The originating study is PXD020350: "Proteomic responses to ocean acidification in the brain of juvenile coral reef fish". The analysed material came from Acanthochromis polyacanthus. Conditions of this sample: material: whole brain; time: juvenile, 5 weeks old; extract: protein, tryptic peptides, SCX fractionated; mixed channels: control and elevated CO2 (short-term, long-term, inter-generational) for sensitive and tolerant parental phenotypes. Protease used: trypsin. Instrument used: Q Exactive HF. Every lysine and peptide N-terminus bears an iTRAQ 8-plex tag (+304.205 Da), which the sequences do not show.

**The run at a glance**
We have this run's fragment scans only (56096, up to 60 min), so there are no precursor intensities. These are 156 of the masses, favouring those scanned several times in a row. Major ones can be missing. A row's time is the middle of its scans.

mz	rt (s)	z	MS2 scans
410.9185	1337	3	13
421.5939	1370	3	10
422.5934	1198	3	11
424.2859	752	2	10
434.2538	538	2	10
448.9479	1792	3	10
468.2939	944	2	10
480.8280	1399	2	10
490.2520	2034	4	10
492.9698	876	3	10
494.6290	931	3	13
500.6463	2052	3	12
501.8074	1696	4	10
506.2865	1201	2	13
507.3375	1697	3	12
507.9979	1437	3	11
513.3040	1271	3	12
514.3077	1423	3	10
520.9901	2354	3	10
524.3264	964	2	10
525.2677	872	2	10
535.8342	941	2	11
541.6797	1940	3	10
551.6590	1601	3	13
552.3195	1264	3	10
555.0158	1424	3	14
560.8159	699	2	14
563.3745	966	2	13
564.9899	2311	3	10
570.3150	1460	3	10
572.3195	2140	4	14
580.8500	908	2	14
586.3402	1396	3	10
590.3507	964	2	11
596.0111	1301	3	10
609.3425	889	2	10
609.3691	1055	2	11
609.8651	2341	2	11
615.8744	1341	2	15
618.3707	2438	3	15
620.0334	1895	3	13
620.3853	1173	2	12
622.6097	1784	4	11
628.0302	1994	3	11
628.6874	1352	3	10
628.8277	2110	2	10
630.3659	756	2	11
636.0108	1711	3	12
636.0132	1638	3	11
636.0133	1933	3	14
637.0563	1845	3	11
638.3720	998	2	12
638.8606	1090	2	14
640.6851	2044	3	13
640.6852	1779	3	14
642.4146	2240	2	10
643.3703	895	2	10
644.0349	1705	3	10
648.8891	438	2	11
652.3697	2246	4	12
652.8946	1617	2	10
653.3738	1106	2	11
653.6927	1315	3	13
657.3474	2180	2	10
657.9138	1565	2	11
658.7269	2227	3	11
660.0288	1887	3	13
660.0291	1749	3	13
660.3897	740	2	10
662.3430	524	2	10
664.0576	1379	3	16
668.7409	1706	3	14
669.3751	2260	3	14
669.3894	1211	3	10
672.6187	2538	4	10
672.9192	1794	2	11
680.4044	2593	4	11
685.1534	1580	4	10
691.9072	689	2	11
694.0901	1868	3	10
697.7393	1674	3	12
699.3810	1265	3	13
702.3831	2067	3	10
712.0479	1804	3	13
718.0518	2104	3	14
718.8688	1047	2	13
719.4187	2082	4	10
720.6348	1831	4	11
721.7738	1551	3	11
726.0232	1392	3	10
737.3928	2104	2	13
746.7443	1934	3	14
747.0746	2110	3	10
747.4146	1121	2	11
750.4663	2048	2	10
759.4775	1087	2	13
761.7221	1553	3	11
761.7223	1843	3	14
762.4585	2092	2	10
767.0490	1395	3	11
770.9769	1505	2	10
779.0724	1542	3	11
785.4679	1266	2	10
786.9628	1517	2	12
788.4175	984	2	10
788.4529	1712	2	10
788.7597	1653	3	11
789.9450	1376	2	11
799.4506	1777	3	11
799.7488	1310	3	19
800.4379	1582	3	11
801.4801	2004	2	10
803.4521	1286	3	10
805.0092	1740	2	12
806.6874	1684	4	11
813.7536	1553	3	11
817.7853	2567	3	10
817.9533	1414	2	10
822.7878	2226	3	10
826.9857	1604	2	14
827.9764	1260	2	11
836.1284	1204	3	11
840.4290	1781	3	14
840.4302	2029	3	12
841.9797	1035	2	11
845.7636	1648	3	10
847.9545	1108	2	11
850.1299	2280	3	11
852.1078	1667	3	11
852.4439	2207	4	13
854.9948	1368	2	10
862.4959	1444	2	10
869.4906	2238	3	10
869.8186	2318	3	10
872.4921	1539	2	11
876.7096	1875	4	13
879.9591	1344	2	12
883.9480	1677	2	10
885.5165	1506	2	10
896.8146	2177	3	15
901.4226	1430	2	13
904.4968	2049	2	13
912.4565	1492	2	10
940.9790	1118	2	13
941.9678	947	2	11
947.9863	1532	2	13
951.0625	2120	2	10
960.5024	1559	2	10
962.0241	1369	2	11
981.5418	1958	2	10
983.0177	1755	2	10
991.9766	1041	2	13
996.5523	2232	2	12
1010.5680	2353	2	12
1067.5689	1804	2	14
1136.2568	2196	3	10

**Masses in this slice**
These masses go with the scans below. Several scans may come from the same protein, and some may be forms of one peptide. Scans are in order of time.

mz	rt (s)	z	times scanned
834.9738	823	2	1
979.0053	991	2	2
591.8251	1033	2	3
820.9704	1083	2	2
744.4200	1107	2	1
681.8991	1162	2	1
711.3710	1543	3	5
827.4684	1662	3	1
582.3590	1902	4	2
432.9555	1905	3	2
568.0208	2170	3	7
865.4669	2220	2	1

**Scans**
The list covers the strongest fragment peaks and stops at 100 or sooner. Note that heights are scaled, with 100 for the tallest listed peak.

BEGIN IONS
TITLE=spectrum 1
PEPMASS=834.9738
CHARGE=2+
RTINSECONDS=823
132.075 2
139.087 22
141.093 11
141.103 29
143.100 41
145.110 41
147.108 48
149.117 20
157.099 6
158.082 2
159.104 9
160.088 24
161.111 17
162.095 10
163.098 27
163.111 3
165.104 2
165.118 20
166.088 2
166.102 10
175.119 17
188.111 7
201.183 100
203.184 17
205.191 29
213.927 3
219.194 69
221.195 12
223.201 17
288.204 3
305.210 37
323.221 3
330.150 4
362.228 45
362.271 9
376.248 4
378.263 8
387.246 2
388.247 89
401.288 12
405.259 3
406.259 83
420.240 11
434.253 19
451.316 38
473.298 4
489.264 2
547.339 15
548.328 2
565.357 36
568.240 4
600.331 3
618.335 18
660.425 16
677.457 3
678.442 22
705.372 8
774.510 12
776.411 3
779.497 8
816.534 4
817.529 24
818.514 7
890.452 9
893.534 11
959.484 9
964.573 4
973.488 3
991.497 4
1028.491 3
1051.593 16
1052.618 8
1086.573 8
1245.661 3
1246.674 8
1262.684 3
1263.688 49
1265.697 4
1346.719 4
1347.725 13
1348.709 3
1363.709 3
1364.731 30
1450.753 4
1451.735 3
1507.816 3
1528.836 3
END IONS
Peak assignments:
305.210 tag ion
378.263 a1
406.259 b1
451.316 y1
548.328 y2-NH3
565.357 y2
600.331 b3-H2O
618.335 b3
678.442 y3
705.372 b4
776.411 b5
779.497 y4
890.452 b6
893.534 y5
964.573 y6
973.488 b7-H2O
991.497 b7
1051.593 y7
1086.573 b8-H2O
1245.661 y9-H2O
1246.674 y9-NH3
1263.688 y9
Top hit: TPDSANTINK
ID confidence: 99%
Source protein: Thyroxine-binding globulin (A0A3Q1EXN8)

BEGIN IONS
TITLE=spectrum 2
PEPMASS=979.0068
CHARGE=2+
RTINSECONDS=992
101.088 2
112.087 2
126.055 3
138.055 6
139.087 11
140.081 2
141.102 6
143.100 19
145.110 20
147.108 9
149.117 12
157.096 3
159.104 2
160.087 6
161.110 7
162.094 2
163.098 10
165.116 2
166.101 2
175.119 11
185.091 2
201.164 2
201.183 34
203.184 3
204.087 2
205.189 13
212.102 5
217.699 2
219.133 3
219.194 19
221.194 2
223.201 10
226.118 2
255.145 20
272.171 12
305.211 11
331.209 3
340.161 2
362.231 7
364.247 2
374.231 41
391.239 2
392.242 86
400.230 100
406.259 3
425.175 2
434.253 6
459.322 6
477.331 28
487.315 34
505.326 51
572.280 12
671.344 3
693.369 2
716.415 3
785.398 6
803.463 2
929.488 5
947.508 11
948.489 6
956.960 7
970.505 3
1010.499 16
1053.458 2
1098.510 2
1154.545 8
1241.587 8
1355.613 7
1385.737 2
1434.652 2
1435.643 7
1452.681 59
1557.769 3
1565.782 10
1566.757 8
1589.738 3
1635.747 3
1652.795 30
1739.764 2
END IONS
Peak assignments:
112.087 imm. R-NH3
175.119 y1
305.211 tag ion
400.230 y4-CH4SO
406.259 b1
477.331 a2
487.315 b2-H2O
505.326 b2
716.415 b4
803.463 b5
948.489 y9-CH4SO
970.505 p-NH3++
1154.545 y11
1241.587 y12
1434.652 y14-H2O
1435.643 y14-NH3
1452.681 y14
Top hit: TVNPSAANVFSTAAM[Oxidation]R
ID confidence: 30%
Could also be: TVPNSAANVFSTAAM[Oxidation]R (prob. 5%)
These differ by one swap of neighbours.
Source protein: Thyroid peroxidase (A0A3Q1GWG7), if the peptide is right

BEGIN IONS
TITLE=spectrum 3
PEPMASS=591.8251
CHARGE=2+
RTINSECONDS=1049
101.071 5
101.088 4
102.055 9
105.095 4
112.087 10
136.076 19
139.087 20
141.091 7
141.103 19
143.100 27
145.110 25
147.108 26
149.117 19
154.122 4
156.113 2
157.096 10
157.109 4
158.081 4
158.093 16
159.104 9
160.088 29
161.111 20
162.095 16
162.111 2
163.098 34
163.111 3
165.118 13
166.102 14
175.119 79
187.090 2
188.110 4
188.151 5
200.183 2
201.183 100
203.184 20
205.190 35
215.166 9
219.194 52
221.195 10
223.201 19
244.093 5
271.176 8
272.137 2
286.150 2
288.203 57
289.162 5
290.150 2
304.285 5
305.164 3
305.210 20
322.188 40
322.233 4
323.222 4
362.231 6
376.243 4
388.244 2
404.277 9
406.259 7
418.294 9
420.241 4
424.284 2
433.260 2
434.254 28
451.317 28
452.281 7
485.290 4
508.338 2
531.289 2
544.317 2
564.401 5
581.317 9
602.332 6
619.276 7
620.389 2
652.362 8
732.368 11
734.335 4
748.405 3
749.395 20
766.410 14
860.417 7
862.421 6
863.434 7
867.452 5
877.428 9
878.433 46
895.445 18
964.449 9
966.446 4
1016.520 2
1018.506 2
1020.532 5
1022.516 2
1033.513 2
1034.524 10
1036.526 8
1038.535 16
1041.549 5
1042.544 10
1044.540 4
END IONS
Peak assignments:
102.055 imm. E
112.087 imm. R-NH3
157.109 y1-H2O
158.093 y1-NH3
175.119 y1
271.176 y2-NH3
288.203 y2
305.210 tag ion
406.259 a1
434.254 b1
531.289 y4
602.332 y5
652.362 b3
732.368 y6-NH3
749.395 y6
766.410 b4
867.452 a5
895.445 b5
Top hit: EFANEIR
ID confidence: 99%
Source protein: Rho GTPase-activating protein 35 (A0A3Q1FCJ9)

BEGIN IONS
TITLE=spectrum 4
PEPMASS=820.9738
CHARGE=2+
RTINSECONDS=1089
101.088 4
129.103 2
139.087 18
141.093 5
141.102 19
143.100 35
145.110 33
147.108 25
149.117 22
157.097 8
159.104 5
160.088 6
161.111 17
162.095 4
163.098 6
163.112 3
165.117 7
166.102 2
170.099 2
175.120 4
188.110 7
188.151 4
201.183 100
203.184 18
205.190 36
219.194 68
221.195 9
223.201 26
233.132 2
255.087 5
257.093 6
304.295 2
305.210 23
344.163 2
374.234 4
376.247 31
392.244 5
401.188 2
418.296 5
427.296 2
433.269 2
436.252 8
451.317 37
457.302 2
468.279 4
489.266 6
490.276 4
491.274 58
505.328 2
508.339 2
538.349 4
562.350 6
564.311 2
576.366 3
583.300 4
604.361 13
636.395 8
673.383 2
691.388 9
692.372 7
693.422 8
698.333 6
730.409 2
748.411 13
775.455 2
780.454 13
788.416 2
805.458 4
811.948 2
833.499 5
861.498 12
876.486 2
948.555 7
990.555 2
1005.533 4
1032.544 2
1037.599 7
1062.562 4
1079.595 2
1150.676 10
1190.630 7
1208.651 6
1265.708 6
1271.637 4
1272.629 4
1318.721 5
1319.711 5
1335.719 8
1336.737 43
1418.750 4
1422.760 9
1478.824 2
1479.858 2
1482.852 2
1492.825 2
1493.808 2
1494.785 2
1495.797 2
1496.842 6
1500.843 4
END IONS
Peak assignments:
305.210 tag ion
376.247 b1
451.317 y1
491.274 b2
562.350 y2-NH3
576.366 a3
604.361 b3
636.395 y3
673.383 b4-H2O
691.388 b4
693.422 y4
730.409 b5-H2O
748.411 b5
780.454 y5
833.499 a6
861.498 b6
1005.533 b8
1037.599 y8
1062.562 b9
1150.676 y9
1190.630 b10
1265.708 y10
Top hit: ADLSGISGGQK
ID confidence: 99%
Source protein: Thyroxine-binding globulin (A0A3Q1EXN8)

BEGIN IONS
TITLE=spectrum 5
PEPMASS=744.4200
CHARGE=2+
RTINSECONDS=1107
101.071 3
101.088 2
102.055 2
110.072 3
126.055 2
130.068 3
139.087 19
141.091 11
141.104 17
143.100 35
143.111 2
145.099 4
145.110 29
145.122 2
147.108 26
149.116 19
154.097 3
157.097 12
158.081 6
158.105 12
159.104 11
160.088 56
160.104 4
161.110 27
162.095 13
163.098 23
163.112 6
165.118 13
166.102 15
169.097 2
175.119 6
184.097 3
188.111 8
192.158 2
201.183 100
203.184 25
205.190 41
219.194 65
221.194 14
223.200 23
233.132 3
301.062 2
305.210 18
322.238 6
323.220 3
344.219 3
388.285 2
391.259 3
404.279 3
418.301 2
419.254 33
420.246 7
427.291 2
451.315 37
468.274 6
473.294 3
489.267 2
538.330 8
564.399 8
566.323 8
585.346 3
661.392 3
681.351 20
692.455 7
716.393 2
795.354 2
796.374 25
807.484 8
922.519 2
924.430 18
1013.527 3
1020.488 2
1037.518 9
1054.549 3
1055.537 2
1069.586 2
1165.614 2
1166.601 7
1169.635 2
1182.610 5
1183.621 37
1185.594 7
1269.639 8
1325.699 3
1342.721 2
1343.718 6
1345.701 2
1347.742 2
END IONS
Peak assignments:
101.071 imm. Q
305.210 tag ion
391.259 a1
419.254 b1
451.315 y1
538.330 a2
564.399 y2
566.323 b2
681.351 b3
692.455 y3
796.374 b4
807.484 y4
922.519 y5
924.430 b5
1020.488 b6-NH3
1037.518 b6
1069.586 y6
Top hit: NFDDQLK
ID confidence: 99%
Source protein: Rho GTPase-activating protein 35 (A0A3Q1FCJ9)

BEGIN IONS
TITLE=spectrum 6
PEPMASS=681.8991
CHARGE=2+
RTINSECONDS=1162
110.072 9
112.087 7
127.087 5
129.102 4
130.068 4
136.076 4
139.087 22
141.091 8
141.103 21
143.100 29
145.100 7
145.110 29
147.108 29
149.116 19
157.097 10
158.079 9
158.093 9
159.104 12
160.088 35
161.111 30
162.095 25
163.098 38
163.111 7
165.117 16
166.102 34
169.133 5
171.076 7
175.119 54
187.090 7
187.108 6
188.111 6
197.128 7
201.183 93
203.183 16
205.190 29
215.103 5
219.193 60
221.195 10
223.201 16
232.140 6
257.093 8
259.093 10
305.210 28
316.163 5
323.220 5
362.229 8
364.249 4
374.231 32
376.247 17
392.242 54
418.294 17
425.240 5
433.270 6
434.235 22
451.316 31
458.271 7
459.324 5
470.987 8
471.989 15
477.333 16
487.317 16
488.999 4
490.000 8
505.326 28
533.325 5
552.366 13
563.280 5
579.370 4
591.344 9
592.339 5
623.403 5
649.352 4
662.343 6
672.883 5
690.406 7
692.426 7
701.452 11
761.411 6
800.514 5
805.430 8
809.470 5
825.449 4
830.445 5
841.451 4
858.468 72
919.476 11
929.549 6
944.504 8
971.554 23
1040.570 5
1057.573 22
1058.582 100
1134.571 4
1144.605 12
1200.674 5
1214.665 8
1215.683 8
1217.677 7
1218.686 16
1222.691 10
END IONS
Peak assignments:
112.087 imm. R-NH3
158.093 y1-NH3
175.119 y1
305.210 tag ion
316.163 y3-NH3
364.249 a1
392.242 b1
425.240 int(PVVE)
434.235 y4
477.333 a2
487.317 b2-H2O
505.326 b2
563.280 y5
662.343 y6
672.883 p-H2O++
701.452 b4
761.411 y7
800.514 b5
841.451 y8-NH3
858.468 y8
929.549 b6
971.554 y9
Top hit: SLPVVETSAR
ID confidence: 99%
Source protein: Rho GTPase-activating protein 35 (A0A3Q1FCJ9)
Likely co-fragmented peptide: AGTGVDNVDVDAATK, charge 3, m/z 681.04; its peaks: b2 433.270, y1 451.316, y2 552.366, y3 623.403, b5 690.406, b6 805.430, y5 809.470, b7 919.476

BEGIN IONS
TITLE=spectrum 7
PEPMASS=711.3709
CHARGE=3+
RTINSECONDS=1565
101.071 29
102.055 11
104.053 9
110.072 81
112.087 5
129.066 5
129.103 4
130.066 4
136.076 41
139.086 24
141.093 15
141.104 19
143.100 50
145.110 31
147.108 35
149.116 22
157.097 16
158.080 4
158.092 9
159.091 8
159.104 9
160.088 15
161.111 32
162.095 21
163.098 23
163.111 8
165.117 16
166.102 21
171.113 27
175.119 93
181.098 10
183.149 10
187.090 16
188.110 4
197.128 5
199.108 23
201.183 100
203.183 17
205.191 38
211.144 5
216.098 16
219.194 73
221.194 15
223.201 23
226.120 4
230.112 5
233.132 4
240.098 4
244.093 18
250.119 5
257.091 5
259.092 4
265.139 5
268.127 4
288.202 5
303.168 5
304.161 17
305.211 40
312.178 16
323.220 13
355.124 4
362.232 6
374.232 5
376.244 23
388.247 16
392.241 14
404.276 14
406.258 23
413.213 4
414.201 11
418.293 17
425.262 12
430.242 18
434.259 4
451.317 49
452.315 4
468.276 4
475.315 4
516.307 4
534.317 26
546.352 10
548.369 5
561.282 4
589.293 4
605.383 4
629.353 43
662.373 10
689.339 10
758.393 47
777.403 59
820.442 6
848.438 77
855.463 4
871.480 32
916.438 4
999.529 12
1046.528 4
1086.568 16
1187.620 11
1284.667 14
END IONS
Peak assignments: nothing assigned
Top hit: unassigned

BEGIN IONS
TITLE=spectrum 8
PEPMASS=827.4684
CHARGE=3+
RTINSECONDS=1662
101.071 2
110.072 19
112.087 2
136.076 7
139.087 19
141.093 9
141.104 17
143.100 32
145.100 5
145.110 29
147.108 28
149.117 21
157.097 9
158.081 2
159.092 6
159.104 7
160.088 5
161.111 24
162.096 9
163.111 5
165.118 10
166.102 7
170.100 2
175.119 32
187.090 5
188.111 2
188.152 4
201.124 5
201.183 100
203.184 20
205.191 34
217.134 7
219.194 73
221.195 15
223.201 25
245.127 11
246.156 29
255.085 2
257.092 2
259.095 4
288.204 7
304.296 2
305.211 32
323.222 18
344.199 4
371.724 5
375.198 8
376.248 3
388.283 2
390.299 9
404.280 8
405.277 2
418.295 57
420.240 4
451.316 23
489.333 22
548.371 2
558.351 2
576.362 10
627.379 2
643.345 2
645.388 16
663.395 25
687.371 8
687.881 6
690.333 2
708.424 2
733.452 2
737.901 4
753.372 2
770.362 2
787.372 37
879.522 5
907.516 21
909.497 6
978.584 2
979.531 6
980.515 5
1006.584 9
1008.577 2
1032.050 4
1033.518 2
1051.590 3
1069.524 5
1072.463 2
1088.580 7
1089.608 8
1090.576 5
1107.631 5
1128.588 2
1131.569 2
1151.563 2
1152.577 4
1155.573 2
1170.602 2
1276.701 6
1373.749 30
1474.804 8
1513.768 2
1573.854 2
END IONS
Peak assignments:
112.087 imm. R-NH3
159.092 imm. W
175.119 y1
246.156 y2
305.211 tag ion
344.199 int(PFV)
375.198 y3
390.299 a1
418.295 b1
489.333 b2
548.371 a3
558.351 b3-H2O
576.362 b3
645.388 b4-H2O
663.395 b4
687.371 y9++
737.901 y10++
787.372 y6
879.522 a6
907.516 b6
909.497 y13++
1006.584 b7
1032.050 y16++
1089.608 b8-H2O
1107.631 b8
1276.701 y8
1373.749 y9
1474.804 y10
1573.854 y11
Top hit: LASSPFVTPGKPWEEAR
ID confidence: 90%
Source protein: Rho GTPase-activating protein 35 (A0A3Q1FCJ9)

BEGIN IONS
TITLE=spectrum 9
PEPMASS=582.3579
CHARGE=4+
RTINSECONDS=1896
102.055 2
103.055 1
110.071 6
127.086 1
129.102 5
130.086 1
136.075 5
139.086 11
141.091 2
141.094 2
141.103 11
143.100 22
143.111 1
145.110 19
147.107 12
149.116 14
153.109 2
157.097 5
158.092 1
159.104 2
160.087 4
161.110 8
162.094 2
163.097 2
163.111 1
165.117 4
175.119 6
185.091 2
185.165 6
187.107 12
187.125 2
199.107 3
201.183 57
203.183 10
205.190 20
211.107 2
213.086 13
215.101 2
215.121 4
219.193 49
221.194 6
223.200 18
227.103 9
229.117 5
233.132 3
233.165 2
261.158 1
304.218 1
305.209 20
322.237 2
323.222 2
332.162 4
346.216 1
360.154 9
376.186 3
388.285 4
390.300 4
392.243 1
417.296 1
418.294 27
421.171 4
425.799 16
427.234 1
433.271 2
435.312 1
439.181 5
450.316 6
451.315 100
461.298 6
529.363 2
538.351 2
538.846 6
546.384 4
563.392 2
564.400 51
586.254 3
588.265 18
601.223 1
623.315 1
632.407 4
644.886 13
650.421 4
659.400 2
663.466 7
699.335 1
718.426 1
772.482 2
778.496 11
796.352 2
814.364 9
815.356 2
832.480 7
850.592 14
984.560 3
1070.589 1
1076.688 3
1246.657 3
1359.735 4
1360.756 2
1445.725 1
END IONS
Peak assignments:
102.055 imm. E
305.209 tag ion
360.154 int(PDF)
376.186 int(DFL)
390.300 a1
418.294 b1
425.799 b2++
439.181 int(PEPD)
451.315 y1
538.846 b4++
564.400 y2
588.265 int(PDFLD)
644.886 b6++
659.400 int(KPE)
663.466 y3
699.335 int(PEPDFL)
718.426 b7++
778.496 y4
832.480 b9++
850.592 b2
1076.688 b4
Top hit: LKPEPDFLDVLK
ID confidence: 99%
Source protein: Thyroxine-binding globulin (A0A3Q1EXN8)

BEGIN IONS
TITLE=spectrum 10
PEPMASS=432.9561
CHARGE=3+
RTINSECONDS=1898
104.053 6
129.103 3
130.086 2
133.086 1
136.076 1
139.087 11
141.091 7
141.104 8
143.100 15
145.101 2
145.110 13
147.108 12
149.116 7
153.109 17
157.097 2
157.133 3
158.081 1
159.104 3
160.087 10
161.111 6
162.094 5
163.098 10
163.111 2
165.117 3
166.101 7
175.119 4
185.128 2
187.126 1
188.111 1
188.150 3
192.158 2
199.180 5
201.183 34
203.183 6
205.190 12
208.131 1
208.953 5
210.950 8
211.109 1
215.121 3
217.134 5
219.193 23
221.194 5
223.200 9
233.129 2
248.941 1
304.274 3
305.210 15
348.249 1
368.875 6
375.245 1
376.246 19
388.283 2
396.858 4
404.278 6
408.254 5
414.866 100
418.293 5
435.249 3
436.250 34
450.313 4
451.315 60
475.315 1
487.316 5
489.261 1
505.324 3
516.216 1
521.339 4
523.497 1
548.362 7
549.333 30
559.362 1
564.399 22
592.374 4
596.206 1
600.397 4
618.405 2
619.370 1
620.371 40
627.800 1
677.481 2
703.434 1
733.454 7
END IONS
Peak assignments: nothing assigned
Top hit: unknown

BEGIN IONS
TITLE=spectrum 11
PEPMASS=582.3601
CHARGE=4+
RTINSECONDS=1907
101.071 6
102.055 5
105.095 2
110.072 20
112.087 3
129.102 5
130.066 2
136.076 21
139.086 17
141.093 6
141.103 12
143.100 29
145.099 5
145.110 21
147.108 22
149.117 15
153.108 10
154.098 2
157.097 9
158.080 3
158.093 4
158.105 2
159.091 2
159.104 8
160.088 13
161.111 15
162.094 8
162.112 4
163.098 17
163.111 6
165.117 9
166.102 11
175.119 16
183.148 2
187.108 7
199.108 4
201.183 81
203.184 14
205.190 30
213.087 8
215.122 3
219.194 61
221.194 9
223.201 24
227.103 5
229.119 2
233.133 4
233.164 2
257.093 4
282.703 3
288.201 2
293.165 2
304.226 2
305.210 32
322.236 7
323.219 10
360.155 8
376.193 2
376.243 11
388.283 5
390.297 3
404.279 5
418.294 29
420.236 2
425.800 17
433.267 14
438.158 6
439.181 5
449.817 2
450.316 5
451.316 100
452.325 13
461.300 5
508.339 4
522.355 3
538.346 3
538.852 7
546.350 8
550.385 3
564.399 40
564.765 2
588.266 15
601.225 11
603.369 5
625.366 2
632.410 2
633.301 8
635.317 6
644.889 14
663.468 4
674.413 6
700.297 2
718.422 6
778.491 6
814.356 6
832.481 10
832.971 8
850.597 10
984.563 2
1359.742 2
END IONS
Same precursor as scan 9 and at about the same time. Recurring here: that scan's b4++, b6++, b7++, b9++, y1, y2, y3 and y4.
Peak assignments:
102.055 imm. E
282.703 y2++
305.210 tag ion
360.155 int(PDF)
390.297 a1
418.294 b1
425.800 b2++
439.181 int(PEPD)
451.316 y1
538.852 b4++
564.399 y2
588.266 int(PDFLD)
644.889 b6++
663.468 y3
718.422 b7++
778.491 y4
832.481 b9++
850.597 b2
Top hit: LKPEPDFLDVLK
ID confidence: 99%
Source protein: Thyroxine-binding globulin (A0A3Q1EXN8)

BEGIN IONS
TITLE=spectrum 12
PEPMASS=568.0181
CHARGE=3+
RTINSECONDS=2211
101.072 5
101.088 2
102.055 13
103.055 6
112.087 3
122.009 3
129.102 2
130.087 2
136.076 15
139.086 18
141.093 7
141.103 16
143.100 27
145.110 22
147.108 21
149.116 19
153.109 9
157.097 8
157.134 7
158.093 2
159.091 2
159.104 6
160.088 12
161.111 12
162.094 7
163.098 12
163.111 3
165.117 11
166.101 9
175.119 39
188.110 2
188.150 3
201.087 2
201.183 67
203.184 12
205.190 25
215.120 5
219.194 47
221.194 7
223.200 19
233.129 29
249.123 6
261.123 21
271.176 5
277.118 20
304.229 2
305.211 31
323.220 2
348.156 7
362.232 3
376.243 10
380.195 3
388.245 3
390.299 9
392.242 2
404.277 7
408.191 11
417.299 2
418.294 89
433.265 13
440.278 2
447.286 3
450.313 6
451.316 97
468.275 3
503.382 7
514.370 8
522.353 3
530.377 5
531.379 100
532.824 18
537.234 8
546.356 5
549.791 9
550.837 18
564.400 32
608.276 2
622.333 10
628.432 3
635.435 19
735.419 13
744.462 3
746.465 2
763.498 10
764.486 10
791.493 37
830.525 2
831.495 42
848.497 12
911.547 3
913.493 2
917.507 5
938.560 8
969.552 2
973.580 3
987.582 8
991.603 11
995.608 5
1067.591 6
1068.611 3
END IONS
Peak assignments:
102.055 imm. E
136.076 imm. Y
305.211 tag ion
348.156 int(FEA)
390.299 a1
408.191 int(PYF)
418.294 b1
451.316 y1
503.382 a2
531.379 b2
537.234 int(PYFE)
564.400 y2
628.432 b3
635.435 y3
746.465 y4-H2O
763.498 a4
764.486 y4
791.493 b4
911.547 y5
938.560 b5
Top hit: IIPYFEALK
ID confidence: 99%
Source protein: Rho GTPase-activating protein 35 (A0A3Q1FCJ9)

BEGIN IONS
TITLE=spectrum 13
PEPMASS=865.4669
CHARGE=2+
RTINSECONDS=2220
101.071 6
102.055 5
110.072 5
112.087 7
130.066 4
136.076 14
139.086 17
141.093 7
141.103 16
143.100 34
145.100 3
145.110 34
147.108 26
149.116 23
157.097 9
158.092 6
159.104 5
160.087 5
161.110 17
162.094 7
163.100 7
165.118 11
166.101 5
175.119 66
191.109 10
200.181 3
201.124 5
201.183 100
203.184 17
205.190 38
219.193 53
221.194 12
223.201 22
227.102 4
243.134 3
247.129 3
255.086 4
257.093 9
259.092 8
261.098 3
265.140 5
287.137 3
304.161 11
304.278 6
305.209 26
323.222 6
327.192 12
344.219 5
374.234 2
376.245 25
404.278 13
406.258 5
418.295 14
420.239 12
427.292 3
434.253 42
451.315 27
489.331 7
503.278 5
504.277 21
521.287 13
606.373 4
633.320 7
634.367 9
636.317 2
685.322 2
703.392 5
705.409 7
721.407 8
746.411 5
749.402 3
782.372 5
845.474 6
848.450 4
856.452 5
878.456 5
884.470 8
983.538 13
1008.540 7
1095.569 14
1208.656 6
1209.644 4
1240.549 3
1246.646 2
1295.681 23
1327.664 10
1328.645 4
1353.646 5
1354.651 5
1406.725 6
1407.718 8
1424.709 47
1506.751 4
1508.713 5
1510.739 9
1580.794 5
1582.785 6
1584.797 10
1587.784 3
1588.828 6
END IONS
Peak assignments:
102.055 imm. E
112.087 imm. R-NH3
136.076 imm. Y
158.092 y1-NH3
175.119 y1
287.137 y2-NH3
304.161 y2
406.258 a1
434.253 b1
503.278 b2-H2O
504.277 y4
521.287 b2
606.373 a3
633.320 y5
634.367 b3
703.392 b4-H2O
721.407 b4
746.411 y6
845.474 y7
856.452 p-NH3++
884.470 b5
983.538 b6
1008.540 y8
1095.569 y9
1208.656 y10
1295.681 y11
Top hit: ESLSYVIESLER selected as M+1
ID confidence: 99%
Source protein: Rho GTPase-activating protein 35 (A0A3Q1FCJ9)

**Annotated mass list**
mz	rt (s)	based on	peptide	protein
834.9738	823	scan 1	TPDSANTINK	Thyroxine-binding globulin (A0A3Q1EXN8)
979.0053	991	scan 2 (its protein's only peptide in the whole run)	TVNPSAANVFSTAAM[Oxidation]R (only a guess)	Thyroid peroxidase (A0A3Q1GWG7), if the peptide is right (rests on one peptide)
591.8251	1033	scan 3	EFANEIR	Rho GTPase-activating protein 35 (A0A3Q1FCJ9)
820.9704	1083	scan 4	ADLSGISGGQK	Thyroxine-binding globulin (A0A3Q1EXN8)
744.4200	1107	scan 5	NFDDQLK	Rho GTPase-activating protein 35 (A0A3Q1FCJ9)
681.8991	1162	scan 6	SLPVVETSAR	Rho GTPase-activating protein 35 (A0A3Q1FCJ9)
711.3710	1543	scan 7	unlabelled	-
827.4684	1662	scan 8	LASSPFVTPGKPWEEAR	Rho GTPase-activating protein 35 (A0A3Q1FCJ9)
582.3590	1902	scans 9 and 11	LKPEPDFLDVLK	Thyroxine-binding globulin (A0A3Q1EXN8)
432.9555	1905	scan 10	unlabelled	-
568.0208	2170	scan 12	IIPYFEALK	Rho GTPase-activating protein 35 (A0A3Q1FCJ9)
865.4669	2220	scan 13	ESLSYVIESLER selected as M+1	Rho GTPase-activating protein 35 (A0A3Q1FCJ9)

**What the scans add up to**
- Scans 1, 4, 9 and 11: 3 peptides of Thyroxine-binding globulin (A0A3Q1EXN8). These scans cover residues 142-153, 168-177 and 332-342 of its 411 residues.
- Scans 3, 5, 6, 8, 12 and 13: 6 peptides of Rho GTPase-activating protein 35 (A0A3Q1FCJ9). These scans cover residues 172-178, 221-230, 255-263, 439-455, 611-617 and 669-680 of its 1529 residues.